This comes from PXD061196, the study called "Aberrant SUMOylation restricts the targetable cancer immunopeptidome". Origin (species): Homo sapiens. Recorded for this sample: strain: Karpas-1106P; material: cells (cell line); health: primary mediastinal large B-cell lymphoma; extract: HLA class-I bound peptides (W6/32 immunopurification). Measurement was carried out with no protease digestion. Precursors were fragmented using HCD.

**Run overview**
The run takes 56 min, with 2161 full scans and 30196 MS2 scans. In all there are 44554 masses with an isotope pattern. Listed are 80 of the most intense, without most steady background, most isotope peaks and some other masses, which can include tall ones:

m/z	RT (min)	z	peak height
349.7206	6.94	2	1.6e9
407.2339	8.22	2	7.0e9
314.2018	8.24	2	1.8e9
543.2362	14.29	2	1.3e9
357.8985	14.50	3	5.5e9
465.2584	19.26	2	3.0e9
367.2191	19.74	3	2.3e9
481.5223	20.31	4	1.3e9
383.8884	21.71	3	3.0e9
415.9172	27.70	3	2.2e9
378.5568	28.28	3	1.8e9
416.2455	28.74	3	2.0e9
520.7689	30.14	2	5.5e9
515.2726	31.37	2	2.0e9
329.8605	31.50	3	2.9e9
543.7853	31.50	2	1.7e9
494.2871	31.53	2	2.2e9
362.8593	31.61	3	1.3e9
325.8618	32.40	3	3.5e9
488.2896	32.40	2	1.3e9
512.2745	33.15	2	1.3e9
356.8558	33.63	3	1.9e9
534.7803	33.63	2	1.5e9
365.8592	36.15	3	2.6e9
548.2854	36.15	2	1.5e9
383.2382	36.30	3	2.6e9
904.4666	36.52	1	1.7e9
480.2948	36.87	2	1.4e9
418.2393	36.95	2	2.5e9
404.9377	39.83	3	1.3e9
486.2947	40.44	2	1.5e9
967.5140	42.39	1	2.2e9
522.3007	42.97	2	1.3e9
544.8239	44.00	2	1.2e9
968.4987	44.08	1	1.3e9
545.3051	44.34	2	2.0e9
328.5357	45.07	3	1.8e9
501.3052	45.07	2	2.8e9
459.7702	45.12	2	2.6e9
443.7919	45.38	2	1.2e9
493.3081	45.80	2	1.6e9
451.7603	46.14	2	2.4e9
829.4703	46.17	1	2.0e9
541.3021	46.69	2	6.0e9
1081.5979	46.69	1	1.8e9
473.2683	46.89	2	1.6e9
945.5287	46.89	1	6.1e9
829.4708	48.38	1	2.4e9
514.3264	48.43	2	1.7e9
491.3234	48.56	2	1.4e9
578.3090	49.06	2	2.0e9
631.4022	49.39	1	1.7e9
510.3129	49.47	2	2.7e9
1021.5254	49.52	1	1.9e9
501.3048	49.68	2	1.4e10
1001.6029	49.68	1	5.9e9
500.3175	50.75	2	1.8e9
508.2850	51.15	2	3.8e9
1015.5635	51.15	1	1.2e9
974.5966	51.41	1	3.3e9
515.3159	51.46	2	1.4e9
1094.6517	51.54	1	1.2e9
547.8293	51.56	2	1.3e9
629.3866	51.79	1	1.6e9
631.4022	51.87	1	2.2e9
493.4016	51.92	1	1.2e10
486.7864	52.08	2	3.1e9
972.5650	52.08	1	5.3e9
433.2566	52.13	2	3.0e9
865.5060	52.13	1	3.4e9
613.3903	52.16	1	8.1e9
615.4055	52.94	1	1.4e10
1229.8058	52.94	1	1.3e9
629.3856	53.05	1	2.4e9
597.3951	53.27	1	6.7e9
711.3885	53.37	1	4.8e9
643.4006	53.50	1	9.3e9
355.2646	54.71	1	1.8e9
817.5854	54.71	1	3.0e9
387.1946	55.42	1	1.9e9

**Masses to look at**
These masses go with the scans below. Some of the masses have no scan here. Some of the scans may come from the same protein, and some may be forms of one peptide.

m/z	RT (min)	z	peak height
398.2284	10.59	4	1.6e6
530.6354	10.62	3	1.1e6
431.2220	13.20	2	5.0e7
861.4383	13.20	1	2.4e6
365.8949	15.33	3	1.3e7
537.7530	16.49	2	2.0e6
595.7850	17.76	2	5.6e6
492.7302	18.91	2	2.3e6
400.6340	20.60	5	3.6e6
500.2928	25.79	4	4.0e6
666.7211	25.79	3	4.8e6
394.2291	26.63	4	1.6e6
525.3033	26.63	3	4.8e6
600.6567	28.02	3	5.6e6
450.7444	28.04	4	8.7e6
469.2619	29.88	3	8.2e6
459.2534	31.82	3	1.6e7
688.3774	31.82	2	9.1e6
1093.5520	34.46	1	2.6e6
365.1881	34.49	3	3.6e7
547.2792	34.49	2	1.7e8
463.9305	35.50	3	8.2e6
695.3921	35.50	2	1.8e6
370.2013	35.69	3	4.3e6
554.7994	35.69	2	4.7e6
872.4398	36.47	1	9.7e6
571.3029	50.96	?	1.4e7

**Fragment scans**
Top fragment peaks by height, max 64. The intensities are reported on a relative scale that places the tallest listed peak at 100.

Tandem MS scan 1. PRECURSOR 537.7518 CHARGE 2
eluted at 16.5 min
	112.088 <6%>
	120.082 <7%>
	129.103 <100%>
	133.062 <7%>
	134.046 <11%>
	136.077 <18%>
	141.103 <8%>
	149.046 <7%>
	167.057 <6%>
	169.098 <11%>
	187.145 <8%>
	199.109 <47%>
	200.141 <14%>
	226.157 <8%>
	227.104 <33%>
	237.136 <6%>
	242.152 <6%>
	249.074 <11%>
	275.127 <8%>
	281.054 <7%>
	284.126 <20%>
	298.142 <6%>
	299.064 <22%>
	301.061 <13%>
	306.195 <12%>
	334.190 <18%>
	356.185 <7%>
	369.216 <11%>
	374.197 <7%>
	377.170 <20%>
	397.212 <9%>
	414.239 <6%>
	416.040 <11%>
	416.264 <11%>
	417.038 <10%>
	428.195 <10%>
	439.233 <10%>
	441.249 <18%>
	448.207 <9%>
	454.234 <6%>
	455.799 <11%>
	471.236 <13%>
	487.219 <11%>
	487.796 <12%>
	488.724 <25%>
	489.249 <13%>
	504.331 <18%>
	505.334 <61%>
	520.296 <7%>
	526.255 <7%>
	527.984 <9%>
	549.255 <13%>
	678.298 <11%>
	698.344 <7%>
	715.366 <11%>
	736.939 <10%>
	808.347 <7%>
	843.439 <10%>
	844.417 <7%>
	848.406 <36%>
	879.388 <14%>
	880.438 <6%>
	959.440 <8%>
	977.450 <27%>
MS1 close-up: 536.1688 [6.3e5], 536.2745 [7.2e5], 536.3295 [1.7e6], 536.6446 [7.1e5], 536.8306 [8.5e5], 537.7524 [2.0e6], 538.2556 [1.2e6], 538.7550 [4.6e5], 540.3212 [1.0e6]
Interpreted peaks:
134.05 → y1
249.07 → y2
377.17 → y3
448.21 → y4
549.26 → y5
678.30 → y6
848.41 → y8
977.45 → y9
227.10 → b2
284.13 → b3
397.21 → b4
526.26 → b5
698.34 → b7
471.24 → b9^2
959.44 → y9-H2O
199.11 → a2
369.22 → a4
Likeliest peptide: PEGLETAKDD
Estimated confidence: 90%
Other possibilities: nothing close
Source protein: Breast carcinoma-amplified sequence 1 (BCAS1, O75363)

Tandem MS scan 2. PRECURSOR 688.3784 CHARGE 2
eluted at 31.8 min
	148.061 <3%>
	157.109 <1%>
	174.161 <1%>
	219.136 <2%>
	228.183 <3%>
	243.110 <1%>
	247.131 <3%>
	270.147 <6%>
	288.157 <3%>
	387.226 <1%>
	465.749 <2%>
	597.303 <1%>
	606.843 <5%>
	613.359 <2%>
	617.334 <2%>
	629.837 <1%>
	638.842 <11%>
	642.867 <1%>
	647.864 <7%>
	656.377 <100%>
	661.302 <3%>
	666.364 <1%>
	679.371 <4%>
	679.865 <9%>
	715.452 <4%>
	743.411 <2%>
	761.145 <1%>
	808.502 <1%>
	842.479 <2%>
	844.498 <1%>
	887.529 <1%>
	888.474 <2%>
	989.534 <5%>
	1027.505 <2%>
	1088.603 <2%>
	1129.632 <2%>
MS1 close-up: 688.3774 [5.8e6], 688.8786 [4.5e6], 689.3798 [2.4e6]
Interpreted peaks:
148.06 → y1
247.13 → y2
989.53 → y10
1088.60 → y11
288.16 → b3
387.23 → b4
887.53 → b9
1129.63 → b12
270.15 → b3-H2O
679.37 → prec-H2O^2
679.87 → prec-NH3^2
243.11 → GGQ internal
Likeliest peptide: SSLVTSKLAGGQVE
Estimated confidence: 90%
Other possibilities: nothing close
Source protein: Alpha-endosulfine (ENSA, O43768)

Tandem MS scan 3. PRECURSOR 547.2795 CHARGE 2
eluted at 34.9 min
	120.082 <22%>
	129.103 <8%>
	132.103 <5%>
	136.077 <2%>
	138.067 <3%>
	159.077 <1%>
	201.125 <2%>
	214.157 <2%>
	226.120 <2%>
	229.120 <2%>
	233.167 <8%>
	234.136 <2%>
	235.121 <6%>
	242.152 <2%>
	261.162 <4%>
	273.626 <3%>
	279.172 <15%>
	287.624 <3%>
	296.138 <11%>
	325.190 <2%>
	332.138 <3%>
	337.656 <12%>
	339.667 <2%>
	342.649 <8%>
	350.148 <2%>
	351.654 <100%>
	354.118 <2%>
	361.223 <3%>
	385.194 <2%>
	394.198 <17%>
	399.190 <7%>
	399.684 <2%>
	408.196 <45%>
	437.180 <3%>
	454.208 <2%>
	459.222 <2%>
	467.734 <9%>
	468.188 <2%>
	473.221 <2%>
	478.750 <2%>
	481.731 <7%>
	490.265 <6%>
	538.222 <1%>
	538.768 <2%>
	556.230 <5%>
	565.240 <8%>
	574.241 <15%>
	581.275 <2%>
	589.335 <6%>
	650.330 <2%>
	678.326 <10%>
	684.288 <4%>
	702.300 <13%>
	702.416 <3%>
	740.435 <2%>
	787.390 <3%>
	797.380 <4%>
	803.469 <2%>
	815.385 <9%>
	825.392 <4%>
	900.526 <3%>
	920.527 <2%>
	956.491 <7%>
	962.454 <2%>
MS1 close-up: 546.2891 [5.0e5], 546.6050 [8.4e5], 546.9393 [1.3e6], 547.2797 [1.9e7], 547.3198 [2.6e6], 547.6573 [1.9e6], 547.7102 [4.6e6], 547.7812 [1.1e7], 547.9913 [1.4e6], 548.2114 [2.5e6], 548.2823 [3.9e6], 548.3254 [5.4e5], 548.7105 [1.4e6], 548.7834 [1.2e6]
Interpreted peaks:
132.10 → y1
279.17 → y2
956.49 → y8
478.75 → y8^2
235.12 → b2
350.15 → b3
437.18 → b4
574.24 → b5
287.62 → b5^2
702.30 → b6
351.65 → b6^2
815.39 → b7
408.20 → b7^2
962.45 → b8
481.73 → b8^2
261.16 → y2-H2O
332.14 → b3-H2O
556.23 → b5-H2O
684.29 → b6-H2O
342.65 → b6-H2O^2
797.38 → b7-H2O
399.19 → b7-H2O^2
399.68 → b7-NH3^2
473.22 → b8-NH3^2
787.39 → a7
538.77 → prec-NH3^2
214.16 → QL-CO internal
242.15 → QL internal
468.19 → DSHQ internal
565.24 → PDSHQ internal
678.33 → PDSHQL internal
120.08 → F immonium
Likeliest peptide: HPDSHQLFI
Estimated confidence: 99%
Other possibilities: nothing close
Source protein: Ras GTPase-activating protein-binding protein 1 (G3BP1, Q13283)

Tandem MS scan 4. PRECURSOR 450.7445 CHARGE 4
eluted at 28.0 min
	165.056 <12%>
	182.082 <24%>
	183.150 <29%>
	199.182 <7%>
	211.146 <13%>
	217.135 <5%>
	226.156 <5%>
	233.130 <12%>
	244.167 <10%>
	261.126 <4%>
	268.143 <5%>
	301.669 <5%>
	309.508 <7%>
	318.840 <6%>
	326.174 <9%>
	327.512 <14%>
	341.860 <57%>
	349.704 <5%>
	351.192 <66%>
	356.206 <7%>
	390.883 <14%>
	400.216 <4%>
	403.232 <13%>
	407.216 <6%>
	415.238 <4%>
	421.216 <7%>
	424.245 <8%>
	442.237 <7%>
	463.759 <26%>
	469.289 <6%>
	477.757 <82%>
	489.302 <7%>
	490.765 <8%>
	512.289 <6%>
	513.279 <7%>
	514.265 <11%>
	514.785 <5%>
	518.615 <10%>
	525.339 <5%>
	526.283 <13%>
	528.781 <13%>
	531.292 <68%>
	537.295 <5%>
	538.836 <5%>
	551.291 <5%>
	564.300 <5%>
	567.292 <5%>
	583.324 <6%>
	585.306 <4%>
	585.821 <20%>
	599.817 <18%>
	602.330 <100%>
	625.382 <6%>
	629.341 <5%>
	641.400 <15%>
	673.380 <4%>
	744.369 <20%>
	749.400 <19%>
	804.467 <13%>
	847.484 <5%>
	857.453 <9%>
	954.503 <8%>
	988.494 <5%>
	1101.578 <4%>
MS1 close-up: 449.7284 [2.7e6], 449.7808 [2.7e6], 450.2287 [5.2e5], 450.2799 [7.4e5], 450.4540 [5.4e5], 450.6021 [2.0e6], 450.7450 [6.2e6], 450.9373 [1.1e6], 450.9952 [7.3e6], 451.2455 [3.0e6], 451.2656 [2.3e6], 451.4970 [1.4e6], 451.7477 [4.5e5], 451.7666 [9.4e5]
Interpreted peaks:
403.23 → y3
531.29 → y4
602.33 → y5
301.67 → y5^2
749.40 → y6
211.15 → b2
326.17 → b3
442.24 → b8^2
954.50 → b9
477.76 → b9^2
318.84 → b9^3
526.28 → b10^2
351.19 → b10^3
599.82 → b11^2
400.22 → b11^3
518.62 → b14^3
513.28 → y4-H2O
514.27 → y4-NH3
585.31 → y5-NH3
183.15 → a2
356.21 → AQR internal
469.29 → AQRI internal
Likeliest peptide: PLDSKRGEAPFAQRID
Estimated confidence: 99%
Other possibilities: nothing close
Source protein: Cytochrome c oxidase assembly factor 3 homolog, mitochondrial (COA3, Q9Y2R0)

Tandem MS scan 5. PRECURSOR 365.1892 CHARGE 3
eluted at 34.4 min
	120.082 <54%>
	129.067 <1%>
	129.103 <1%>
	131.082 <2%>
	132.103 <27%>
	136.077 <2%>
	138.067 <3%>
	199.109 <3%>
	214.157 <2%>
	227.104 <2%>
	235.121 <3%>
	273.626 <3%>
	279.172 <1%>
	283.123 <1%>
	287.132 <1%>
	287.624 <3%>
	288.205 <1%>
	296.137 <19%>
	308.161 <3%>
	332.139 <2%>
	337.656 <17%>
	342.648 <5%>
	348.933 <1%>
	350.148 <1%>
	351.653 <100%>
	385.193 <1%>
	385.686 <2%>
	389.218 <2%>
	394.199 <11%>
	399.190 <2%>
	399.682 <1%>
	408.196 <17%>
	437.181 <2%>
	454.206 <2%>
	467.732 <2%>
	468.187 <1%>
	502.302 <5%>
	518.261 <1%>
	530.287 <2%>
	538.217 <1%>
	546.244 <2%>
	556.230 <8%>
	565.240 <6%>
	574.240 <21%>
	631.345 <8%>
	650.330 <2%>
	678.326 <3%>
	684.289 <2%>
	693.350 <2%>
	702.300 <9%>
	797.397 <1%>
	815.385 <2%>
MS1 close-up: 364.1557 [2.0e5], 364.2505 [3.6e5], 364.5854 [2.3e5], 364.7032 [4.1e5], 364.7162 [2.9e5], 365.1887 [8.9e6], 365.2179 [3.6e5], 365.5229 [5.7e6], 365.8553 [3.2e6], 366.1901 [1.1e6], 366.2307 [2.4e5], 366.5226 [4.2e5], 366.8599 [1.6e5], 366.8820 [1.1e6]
The same neutral mass as scan 3, at another charge. Recurring here: scan 3's b5, b5^2, b6, b6^2, b7, b7^2, y1 and y2.
Interpreted peaks:
132.10 → y1
279.17 → y2
235.12 → b2
350.15 → b3
437.18 → b4
574.24 → b5
287.62 → b5^2
702.30 → b6
351.65 → b6^2
815.39 → b7
408.20 → b7^2
502.30 → y4-H2O
332.14 → b3-H2O
556.23 → b5-H2O
684.29 → b6-H2O
342.65 → b6-H2O^2
399.19 → b7-H2O^2
399.68 → b7-NH3^2
546.24 → a5
389.22 → QLF internal
468.19 → DSHQ internal
565.24 → PDSHQ internal
678.33 → PDSHQL internal
120.08 → F immonium
Likeliest peptide: HPDSHQLFI
Estimated confidence: 99%
Other possibilities: nothing close
Source protein: Ras GTPase-activating protein-binding protein 1 (G3BP1, Q13283)

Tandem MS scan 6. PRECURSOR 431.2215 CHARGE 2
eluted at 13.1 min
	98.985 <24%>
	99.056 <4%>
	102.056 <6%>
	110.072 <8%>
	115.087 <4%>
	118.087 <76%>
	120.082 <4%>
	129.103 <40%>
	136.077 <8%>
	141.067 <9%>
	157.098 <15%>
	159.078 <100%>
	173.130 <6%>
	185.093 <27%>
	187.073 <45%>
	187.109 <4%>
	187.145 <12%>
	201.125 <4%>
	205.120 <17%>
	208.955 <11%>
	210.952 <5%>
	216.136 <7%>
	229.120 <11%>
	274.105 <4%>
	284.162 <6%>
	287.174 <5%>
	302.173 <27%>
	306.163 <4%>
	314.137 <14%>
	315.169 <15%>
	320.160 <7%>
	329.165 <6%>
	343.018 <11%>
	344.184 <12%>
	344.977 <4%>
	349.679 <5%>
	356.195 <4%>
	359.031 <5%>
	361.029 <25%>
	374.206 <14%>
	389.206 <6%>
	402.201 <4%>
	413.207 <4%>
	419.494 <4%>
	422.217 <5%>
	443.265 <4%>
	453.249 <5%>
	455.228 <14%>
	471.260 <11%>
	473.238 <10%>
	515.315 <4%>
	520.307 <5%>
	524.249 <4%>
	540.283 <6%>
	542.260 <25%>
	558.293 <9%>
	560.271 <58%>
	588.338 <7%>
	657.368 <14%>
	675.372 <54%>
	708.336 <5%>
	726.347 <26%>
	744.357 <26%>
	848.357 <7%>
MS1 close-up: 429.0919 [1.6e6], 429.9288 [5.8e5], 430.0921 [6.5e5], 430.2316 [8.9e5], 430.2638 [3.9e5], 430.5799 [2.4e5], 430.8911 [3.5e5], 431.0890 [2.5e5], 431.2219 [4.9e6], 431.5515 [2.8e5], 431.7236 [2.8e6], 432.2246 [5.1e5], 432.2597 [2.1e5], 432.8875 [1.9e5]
Interpreted peaks:
118.09 → y1
205.12 → y2
302.17 → y3
389.21 → y4
588.34 → y6
675.37 → y7
187.07 → b2
274.11 → b3
402.20 → b4
473.24 → b5
560.27 → b6
329.17 → b7^2
744.36 → b8
187.11 → y2-H2O
284.16 → y3-H2O
455.23 → b5-H2O
542.26 → b6-H2O
320.16 → b7-H2O^2
726.35 → b8-H2O
159.08 → a2
374.21 → a4
422.22 → prec-H2O^2
157.10 → SP-CO internal
185.09 → SP internal
216.14 → SK internal
287.17 → ASK internal
Likeliest peptide: DASKASPSV
Estimated confidence: 99%
Other possibilities: nothing close
Source protein: AT-rich interactive domain-containing protein 3B (ARID3B, Q8IVW6)

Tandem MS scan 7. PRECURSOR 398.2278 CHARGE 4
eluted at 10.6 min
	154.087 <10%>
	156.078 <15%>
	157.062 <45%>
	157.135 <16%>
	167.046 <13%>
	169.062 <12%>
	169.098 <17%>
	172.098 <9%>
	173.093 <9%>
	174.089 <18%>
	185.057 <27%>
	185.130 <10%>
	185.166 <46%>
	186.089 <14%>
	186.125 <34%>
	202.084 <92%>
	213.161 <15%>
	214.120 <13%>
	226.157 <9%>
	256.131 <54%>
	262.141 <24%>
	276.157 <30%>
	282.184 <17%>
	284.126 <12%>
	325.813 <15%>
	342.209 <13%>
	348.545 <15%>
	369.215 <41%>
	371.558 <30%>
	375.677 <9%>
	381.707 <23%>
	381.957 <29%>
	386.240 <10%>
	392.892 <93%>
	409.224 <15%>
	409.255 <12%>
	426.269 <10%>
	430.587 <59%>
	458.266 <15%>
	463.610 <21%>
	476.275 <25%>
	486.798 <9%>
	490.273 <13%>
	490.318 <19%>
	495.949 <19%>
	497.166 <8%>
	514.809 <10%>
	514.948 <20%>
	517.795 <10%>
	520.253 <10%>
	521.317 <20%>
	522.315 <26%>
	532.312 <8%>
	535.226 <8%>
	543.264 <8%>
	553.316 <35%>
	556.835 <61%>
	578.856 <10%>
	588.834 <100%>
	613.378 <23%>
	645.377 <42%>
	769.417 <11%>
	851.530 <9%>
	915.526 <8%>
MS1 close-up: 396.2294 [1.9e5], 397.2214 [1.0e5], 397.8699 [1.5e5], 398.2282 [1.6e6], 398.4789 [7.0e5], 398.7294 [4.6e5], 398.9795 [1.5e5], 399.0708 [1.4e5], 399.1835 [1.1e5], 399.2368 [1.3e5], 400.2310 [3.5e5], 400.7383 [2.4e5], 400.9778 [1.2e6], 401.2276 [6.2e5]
Interpreted peaks:
262.14 → y2
532.31 → y5
517.80 → y9^2
553.32 → y10^2
369.22 → y10^3
588.83 → y11^2
392.89 → y11^3
645.38 → y12^2
430.59 → y12^3
463.61 → y13^3
202.08 → b2
521.32 → y10-CH4SO^2
556.84 → y11-CH4SO^2
613.38 → y12-CH4SO^2
185.06 → b2-NH3
284.13 → b3-NH3
174.09 → a2
214.12 → AAA internal
Likeliest peptide: SNVLAAM(+15.99)RKAAAKKD
Estimated confidence: 99%
Other possibilities: nothing close
Source protein: Large ribosomal subunit protein eL36 (RPL36, Q9Y3U8)

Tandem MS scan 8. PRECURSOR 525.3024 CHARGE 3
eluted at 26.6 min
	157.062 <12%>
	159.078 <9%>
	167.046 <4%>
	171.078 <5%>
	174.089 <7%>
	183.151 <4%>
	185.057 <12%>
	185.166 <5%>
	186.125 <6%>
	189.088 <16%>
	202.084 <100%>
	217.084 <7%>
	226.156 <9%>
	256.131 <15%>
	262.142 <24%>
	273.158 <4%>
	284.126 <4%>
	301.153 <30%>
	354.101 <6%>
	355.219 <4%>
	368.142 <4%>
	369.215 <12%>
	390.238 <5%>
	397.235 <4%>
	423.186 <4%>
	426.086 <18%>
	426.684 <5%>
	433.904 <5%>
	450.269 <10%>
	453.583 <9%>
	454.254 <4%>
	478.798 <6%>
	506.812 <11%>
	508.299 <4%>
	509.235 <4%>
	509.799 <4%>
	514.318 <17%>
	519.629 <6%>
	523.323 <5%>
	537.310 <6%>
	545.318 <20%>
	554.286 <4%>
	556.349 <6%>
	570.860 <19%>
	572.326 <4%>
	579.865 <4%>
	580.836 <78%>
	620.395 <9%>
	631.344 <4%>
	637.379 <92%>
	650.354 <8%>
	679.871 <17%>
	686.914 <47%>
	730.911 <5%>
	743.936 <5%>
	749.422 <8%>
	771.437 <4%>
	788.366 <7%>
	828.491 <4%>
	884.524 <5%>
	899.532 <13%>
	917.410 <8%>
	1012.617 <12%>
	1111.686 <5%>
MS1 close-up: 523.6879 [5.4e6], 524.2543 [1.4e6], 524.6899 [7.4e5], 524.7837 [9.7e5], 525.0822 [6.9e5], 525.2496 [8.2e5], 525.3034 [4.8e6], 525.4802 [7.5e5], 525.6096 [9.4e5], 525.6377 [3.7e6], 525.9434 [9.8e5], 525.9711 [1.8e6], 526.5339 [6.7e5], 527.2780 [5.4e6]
Relative to scan 7, this peptide measures about 16.00 Da lighter. Shared peaks include that scan's b2 and y2. Shifted by that mass, divided by the ion's charge: that scan's y9^2 to 509.80, y10^2 to 545.32, y11^2 to 580.84, y12^2 to 637.38.
Interpreted peaks:
262.14 → y2
390.24 → y3
509.80 → y9^2
545.32 → y10^2
580.84 → y11^2
637.38 → y12^2
686.91 → y13^2
743.94 → y14^2
202.08 → b2
301.15 → b3
572.33 → y11-NH3^2
185.06 → b2-NH3
284.13 → b3-NH3
174.09 → a2
273.16 → a3
519.63 → prec-NH3^3
Likeliest peptide: SNVLAAMRKAAAKKD
Estimated confidence: 99%
Other possibilities: nothing close
Source protein: Large ribosomal subunit protein eL36 (RPL36, Q9Y3U8)

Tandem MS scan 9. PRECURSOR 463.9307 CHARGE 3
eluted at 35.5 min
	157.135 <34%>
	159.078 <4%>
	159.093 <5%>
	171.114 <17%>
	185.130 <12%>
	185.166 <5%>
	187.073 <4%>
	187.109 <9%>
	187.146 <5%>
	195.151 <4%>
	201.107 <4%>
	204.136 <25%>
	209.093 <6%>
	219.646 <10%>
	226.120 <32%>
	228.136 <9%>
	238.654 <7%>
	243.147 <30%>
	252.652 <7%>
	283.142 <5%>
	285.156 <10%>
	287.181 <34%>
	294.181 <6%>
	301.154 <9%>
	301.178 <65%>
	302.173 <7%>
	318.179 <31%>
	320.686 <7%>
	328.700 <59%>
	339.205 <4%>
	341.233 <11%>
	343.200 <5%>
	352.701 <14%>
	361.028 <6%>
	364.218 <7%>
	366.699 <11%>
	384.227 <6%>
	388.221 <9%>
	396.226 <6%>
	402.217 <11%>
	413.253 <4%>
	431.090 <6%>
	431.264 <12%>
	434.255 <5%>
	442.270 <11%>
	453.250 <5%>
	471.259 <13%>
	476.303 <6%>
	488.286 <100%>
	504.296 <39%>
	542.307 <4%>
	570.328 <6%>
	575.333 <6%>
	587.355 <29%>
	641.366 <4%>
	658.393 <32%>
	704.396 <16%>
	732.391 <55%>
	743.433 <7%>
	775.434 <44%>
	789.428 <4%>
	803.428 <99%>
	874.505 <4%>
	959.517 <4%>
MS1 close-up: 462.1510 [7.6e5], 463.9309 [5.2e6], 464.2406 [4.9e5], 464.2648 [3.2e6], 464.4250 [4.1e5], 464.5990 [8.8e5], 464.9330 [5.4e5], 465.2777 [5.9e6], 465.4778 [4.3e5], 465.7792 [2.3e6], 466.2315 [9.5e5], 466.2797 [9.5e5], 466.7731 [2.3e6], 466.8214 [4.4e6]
Interpreted peaks:
204.14 → y2
318.18 → y3
431.26 → y4
488.29 → y5
587.36 → y6
294.18 → y6^2
658.39 → y7
789.43 → y8
185.13 → b2
341.23 → b3
504.30 → b4
252.65 → b4^2
301.18 → b5^2
732.39 → b6
366.70 → b6^2
803.43 → b7
402.22 → b7^2
959.52 → b9
187.11 → y2-NH3
301.15 → y3-NH3
413.25 → y4-H2O
471.26 → y5-NH3
570.33 → y6-NH3
641.37 → y7-NH3
157.14 → a2
476.30 → a4
704.40 → a6
775.43 → a7
171.11 → AV internal
228.14 → LN internal
243.15 → NK internal
285.16 → GLN internal
384.23 → VGLN internal
Likeliest peptide: ALRYPMAVGLNKG
Estimated confidence: 99%
Other possibilities: nothing close
Source protein: Large ribosomal subunit protein eL36 (RPL36, Q9Y3U8)

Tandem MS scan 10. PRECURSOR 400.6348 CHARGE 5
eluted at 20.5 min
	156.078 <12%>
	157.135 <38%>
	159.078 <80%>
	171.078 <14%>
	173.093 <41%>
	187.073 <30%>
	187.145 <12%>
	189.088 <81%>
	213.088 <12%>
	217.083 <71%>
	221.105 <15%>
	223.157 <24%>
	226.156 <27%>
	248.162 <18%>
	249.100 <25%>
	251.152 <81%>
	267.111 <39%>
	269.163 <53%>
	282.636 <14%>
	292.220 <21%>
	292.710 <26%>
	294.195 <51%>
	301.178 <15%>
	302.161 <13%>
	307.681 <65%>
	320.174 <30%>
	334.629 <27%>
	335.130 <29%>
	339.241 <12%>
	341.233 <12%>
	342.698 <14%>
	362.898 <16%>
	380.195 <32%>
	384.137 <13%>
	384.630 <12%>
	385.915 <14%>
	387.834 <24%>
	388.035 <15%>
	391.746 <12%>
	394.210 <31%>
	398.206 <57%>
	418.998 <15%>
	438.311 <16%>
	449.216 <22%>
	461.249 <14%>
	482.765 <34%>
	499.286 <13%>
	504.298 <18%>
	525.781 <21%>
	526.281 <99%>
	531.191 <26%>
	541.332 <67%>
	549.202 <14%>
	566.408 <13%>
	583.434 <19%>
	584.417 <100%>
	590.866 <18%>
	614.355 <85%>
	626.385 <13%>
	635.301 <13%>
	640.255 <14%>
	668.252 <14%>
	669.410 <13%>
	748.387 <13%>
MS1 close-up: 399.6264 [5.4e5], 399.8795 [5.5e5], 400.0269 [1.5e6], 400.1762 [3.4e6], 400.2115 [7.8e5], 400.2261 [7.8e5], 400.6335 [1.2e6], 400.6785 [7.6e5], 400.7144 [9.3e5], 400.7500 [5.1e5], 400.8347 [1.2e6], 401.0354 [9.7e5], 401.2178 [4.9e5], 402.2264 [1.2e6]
Against scan 9, the neutral mass is about 609.37 Da heavier. Shared peaks include that scan's b3, b4 and b5^2.
Interpreted peaks:
248.16 → y2
669.41 → y6
541.33 → y10^2
590.87 → y11^2
626.39 → y12^2
499.29 → y14^3
341.23 → b3
504.30 → b4
301.18 → b5^2
748.39 → b6
157.14 → a2
387.83 → prec-CH4SO^5
388.04 → prec-CH4SO^5 13C
Likeliest peptide: ALRYPM(+15.99)AVGLNKGHKVTK
Estimated confidence: 90%
Other possibilities: nothing close
Source protein: Large ribosomal subunit protein eL36 (RPL36, Q9Y3U8)

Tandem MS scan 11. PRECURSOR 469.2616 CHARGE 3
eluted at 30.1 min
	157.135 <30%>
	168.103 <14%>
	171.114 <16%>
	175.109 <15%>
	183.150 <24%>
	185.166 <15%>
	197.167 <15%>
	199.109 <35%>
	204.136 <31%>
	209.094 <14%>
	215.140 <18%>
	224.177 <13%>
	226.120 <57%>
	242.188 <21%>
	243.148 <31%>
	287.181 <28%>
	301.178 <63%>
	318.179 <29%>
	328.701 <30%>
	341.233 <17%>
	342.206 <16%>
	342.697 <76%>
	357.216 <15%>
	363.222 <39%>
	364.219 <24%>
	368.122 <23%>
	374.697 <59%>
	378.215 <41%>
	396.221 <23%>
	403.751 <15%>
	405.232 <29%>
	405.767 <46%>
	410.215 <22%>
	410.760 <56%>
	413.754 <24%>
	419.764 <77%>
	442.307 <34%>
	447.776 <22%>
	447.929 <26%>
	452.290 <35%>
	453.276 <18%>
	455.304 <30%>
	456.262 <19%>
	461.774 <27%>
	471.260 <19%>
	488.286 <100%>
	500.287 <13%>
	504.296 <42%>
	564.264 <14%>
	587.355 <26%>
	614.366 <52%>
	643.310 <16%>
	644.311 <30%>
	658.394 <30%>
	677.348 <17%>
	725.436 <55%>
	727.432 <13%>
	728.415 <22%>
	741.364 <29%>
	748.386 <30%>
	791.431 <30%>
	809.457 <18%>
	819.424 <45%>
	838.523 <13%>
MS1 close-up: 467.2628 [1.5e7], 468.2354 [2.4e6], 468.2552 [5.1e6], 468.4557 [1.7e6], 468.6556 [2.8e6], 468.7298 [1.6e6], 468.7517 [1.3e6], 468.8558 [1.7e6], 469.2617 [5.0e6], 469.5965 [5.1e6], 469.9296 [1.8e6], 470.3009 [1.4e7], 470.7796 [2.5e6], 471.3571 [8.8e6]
Against scan 9, this peptide measures about 15.99 Da heavier. Shared peaks include that scan's b3, b4, b5^2, y2, y3, y5, y6 and y7. Moved by the same mass, divided by the ion's charge: scan 9's b6 to 748.39, b6^2 to 374.70, b7 to 819.42, b7^2 to 410.22.
Interpreted peaks:
204.14 → y2
318.18 → y3
488.29 → y5
587.36 → y6
658.39 → y7
341.23 → b3
504.30 → b4
301.18 → b5^2
748.39 → b6
374.70 → b6^2
819.42 → b7
410.22 → b7^2
471.26 → y5-NH3
157.14 → a2
791.43 → a7
447.93 → prec-CH4SO^3
564.26 → RYPM(+15.99) internal
Likeliest peptide: ALRYPM(+15.99)AVGLNKG
Estimated confidence: 99%
Other possibilities: nothing close
Source protein: Large ribosomal subunit protein eL36 (RPL36, Q9Y3U8)

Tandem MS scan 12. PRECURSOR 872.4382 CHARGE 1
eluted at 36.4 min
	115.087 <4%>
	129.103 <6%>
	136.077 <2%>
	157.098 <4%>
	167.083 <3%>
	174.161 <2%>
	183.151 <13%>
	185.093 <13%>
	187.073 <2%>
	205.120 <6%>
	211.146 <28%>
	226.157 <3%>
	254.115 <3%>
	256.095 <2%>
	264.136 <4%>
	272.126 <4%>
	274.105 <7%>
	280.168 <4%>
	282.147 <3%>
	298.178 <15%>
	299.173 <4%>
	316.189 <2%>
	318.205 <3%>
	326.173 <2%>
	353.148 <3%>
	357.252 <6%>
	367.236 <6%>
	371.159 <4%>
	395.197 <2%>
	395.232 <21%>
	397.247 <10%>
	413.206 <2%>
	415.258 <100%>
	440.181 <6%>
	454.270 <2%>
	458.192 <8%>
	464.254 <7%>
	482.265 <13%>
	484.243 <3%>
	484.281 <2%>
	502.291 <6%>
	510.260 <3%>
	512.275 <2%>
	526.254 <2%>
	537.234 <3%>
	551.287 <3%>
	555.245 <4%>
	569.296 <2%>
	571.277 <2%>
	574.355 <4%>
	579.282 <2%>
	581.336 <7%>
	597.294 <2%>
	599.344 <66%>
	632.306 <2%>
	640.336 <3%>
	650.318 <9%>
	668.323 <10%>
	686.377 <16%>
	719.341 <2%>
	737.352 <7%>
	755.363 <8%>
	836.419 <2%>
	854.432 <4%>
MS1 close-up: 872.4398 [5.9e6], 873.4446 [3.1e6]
Interpreted peaks:
205.12 → y2
318.21 → y3
415.26 → y4
502.29 → y5
599.34 → y6
686.38 → y7
187.07 → b2
274.11 → b3
371.16 → b4
458.19 → b5
555.25 → b6
755.36 → b8
397.25 → y4-H2O
484.28 → y5-H2O
581.34 → y6-H2O
353.15 → b4-H2O
440.18 → b5-H2O
537.23 → b6-H2O
650.32 → b7-H2O
737.35 → b8-H2O
854.43 → prec-H2O
157.10 → SP-CO internal
167.08 → SP-H2O internal
183.15 → PL-CO internal
185.09 → SP internal
211.15 → PL internal
254.12 → SPS-H2O internal
264.14 → PSP-H2O internal
272.13 → SPS internal
280.17 → SPL-H2O internal
282.15 → PSP internal
298.18 → SPL internal
395.23 → PSPL internal
482.27 → PSPLS internal
Likeliest peptide: DASPSPLSV
Estimated confidence: 99%
Other possibilities: nothing close
Source protein: SURP and G-patch domain-containing protein 1 (SUGP1, Q8IWZ8)

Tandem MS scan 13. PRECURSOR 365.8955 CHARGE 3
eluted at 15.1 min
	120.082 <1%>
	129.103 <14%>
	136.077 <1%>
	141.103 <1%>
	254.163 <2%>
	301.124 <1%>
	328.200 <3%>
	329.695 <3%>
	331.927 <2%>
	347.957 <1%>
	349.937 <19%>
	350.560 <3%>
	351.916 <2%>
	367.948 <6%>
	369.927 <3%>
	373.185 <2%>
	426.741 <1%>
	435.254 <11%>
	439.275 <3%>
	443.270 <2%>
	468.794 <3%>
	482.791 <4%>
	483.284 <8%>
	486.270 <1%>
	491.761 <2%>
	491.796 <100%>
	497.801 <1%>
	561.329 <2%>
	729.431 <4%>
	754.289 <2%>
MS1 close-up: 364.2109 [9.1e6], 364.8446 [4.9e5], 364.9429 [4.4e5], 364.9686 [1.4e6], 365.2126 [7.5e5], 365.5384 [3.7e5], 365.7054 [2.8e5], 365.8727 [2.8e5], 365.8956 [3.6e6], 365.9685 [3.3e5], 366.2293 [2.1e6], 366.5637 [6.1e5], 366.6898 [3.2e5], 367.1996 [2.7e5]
Interpreted peaks:
729.43 → y6
443.27 → y7^2
491.80 → y8^2
328.20 → y8^3
439.28 → b7^2
482.79 → b8^2
483.28 → y8-NH3^2
254.16 → PR internal
Likeliest peptide: LPRPERKSI
Estimated confidence: 99%
Other possibilities: nothing close
Source protein: Cyclic AMP-dependent transcription factor ATF-6 beta (ATF6B, Q99941)

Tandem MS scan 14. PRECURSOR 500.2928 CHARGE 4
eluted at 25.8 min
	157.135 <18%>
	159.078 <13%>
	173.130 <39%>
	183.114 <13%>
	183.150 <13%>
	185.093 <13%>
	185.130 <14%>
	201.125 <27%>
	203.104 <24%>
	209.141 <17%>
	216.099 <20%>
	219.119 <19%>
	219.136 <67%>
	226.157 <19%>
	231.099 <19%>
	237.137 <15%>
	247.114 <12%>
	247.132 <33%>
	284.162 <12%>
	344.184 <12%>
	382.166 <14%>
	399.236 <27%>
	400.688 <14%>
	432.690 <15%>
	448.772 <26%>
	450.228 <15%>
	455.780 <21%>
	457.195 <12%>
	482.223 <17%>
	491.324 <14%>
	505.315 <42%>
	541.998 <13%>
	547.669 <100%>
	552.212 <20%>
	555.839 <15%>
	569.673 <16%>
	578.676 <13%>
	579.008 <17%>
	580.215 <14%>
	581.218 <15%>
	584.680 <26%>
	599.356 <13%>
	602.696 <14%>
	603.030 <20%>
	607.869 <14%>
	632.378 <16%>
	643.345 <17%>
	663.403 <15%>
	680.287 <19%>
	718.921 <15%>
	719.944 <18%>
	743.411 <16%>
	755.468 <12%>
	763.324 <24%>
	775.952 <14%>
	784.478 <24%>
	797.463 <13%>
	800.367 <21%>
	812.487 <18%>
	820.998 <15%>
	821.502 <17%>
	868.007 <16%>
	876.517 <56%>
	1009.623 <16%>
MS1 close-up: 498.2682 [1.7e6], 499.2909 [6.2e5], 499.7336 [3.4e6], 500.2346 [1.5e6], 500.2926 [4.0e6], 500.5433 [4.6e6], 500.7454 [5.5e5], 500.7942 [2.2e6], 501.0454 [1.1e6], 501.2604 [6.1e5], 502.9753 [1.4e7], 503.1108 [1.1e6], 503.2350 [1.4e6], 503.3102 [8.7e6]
Interpreted peaks:
247.13 → y2
797.46 → b7
399.24 → b7^2
455.78 → b8^2
1009.62 → b9
505.32 → b9^2
555.84 → b10^2
599.36 → b11^2
663.40 → b12^2
719.94 → b13^2
755.47 → b14^2
812.49 → b16^2
542.00 → b16^3
876.52 → b17^2
584.68 → b17^3
868.01 → b17-NH3^2
183.15 → a2
Likeliest peptide: LPQRKSSLVTSKLAGGQVE
Estimated confidence: 99%
Other possibilities: nothing close
Source protein: Alpha-endosulfine (ENSA, O43768)

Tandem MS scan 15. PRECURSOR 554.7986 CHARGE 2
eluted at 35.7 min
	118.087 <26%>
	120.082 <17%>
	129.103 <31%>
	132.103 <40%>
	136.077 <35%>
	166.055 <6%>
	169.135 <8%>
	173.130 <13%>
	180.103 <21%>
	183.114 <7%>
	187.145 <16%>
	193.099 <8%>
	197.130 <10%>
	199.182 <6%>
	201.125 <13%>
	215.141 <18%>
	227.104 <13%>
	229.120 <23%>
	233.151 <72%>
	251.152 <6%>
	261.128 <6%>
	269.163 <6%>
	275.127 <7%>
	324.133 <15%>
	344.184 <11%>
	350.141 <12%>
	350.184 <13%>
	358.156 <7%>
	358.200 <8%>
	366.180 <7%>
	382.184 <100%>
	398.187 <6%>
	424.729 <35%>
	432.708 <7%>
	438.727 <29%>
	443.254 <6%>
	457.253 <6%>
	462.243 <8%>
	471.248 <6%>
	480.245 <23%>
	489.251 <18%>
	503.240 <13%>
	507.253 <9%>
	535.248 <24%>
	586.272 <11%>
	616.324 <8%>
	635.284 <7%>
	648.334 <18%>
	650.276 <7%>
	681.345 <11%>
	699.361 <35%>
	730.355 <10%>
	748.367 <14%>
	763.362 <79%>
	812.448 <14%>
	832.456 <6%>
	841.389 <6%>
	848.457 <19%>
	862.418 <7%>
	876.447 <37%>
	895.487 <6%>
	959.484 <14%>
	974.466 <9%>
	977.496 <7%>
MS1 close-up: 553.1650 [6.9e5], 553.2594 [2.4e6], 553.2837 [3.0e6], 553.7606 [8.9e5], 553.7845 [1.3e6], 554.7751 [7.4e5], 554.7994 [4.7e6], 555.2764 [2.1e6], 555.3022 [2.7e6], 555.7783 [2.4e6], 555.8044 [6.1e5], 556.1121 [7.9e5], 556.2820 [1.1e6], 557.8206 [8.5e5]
Interpreted peaks:
132.10 → y1
233.15 → y2
261.13 → b2
398.19 → b3
535.25 → b4
648.33 → b5
763.36 → b6
382.18 → b6^2
876.45 → b7
438.73 → b7^2
977.50 → b8
489.25 → b8^2
215.14 → y2-H2O
443.25 → y4-H2O
197.13 → b2-CH4SO
471.25 → b4-CH4SO
699.36 → b6-CH4SO
812.45 → b7-CH4SO
959.48 → b8-H2O
480.25 → b8-H2O^2
507.25 → a4
201.13 → ID-CO internal
229.12 → ID internal
251.15 → HI internal
275.13 → HH internal
366.18 → HID internal
503.24 → HHID internal
Likeliest peptide: IM(+15.99)HHIDITL
Estimated confidence: 99%
Other possibilities: nothing close
Source protein: Nipped-B-like protein (NIPBL, Q6KC79)

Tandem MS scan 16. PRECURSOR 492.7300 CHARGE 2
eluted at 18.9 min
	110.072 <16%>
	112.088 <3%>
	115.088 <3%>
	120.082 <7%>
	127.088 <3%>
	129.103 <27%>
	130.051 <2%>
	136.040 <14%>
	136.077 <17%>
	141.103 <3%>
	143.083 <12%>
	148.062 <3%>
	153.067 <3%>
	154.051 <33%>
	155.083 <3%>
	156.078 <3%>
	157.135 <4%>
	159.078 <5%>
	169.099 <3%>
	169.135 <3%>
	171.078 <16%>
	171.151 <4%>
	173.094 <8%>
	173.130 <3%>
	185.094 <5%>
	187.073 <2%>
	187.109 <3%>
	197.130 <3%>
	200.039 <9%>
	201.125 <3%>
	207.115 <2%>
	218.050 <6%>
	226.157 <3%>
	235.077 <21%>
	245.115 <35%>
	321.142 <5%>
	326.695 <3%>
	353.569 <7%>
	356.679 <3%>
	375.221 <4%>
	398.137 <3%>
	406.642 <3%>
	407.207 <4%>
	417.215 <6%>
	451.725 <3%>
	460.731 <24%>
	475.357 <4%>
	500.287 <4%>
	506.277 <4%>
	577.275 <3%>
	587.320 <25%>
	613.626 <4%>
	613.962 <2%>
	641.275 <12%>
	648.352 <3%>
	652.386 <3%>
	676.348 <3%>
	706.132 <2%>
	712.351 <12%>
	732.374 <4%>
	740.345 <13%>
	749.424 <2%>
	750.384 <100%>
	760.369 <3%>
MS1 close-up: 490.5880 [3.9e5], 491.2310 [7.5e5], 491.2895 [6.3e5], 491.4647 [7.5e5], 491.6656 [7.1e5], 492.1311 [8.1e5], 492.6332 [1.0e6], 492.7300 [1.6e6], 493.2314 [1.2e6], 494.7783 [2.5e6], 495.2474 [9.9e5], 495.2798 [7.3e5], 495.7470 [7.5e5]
Interpreted peaks:
148.06 → y1
245.12 → y2
500.29 → y4
587.32 → y5
750.38 → y6
235.08 → b2
398.14 → b3
641.28 → b5
321.14 → b5^2
740.35 → b6
130.05 → y1-H2O
732.37 → y6-H2O
171.08 → b2-CH4SO
577.28 → b5-CH4SO
676.35 → b6-CH4SO
712.35 → a6
460.73 → prec-CH4SO^2
169.14 → VP-CO internal
197.13 → VP internal
407.21 → YSR internal
506.28 → YSRV internal
112.09 → R-NH3 immonium
136.08 → Y immonium
Likeliest peptide: SM(+15.99)YSRVPE
Estimated confidence: 95%
Other possibilities: nothing close
Source protein: Eukaryotic translation initiation factor 3 subunit L (EIF3L, Q9Y262)

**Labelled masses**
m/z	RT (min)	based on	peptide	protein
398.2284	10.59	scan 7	SNVLAAM(+15.99)RKAAAKKD	RPL36
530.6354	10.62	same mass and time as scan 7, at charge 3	SNVLAAM(+15.99)RKAAAKKD	RPL36
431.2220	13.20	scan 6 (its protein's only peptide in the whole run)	DASKASPSV	ARID3B (rests on one peptide)
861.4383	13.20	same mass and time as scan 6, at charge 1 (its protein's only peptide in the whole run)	DASKASPSV	ARID3B (rests on one peptide)
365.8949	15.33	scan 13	LPRPERKSI	ATF6B
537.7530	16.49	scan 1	PEGLETAKDD	BCAS1
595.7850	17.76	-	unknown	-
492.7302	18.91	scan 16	SM(+15.99)YSRVPE	EIF3L
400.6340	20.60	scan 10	ALRYPM(+15.99)AVGLNKGHKVTK	RPL36
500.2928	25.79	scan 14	LPQRKSSLVTSKLAGGQVE	ENSA
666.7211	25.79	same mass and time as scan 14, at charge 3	LPQRKSSLVTSKLAGGQVE	ENSA
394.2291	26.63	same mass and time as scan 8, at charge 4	SNVLAAMRKAAAKKD	RPL36
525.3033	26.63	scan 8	SNVLAAMRKAAAKKD	RPL36
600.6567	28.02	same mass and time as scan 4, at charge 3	PLDSKRGEAPFAQRID	COA3
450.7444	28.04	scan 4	PLDSKRGEAPFAQRID	COA3
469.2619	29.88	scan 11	ALRYPM(+15.99)AVGLNKG	RPL36
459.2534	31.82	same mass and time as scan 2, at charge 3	SSLVTSKLAGGQVE	ENSA
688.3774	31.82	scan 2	SSLVTSKLAGGQVE	ENSA
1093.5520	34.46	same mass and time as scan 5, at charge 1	HPDSHQLFI	G3BP1
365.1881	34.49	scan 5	HPDSHQLFI	G3BP1
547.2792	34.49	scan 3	HPDSHQLFI	G3BP1
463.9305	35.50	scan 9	ALRYPMAVGLNKG	RPL36
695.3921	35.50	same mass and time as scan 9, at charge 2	ALRYPMAVGLNKG	RPL36
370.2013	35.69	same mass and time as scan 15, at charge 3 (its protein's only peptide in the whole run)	IM(+15.99)HHIDITL	NIPBL (rests on one peptide)
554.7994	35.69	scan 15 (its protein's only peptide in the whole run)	IM(+15.99)HHIDITL	NIPBL (rests on one peptide)
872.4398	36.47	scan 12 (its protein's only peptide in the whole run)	DASPSPLSV	SUGP1 (rests on one peptide)
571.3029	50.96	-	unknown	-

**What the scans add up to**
- Scans 2 and 14: 2 peptides of Alpha-endosulfine (ENSA, O43768). These scans cover residues 103-121 of its 121 residues.
- Scans 7, 8, 9, 10 and 11: 3 peptides of Large ribosomal subunit protein eL36 (RPL36, Q9Y3U8). These scans cover residues 2-19 and 91-105 of its 105 residues.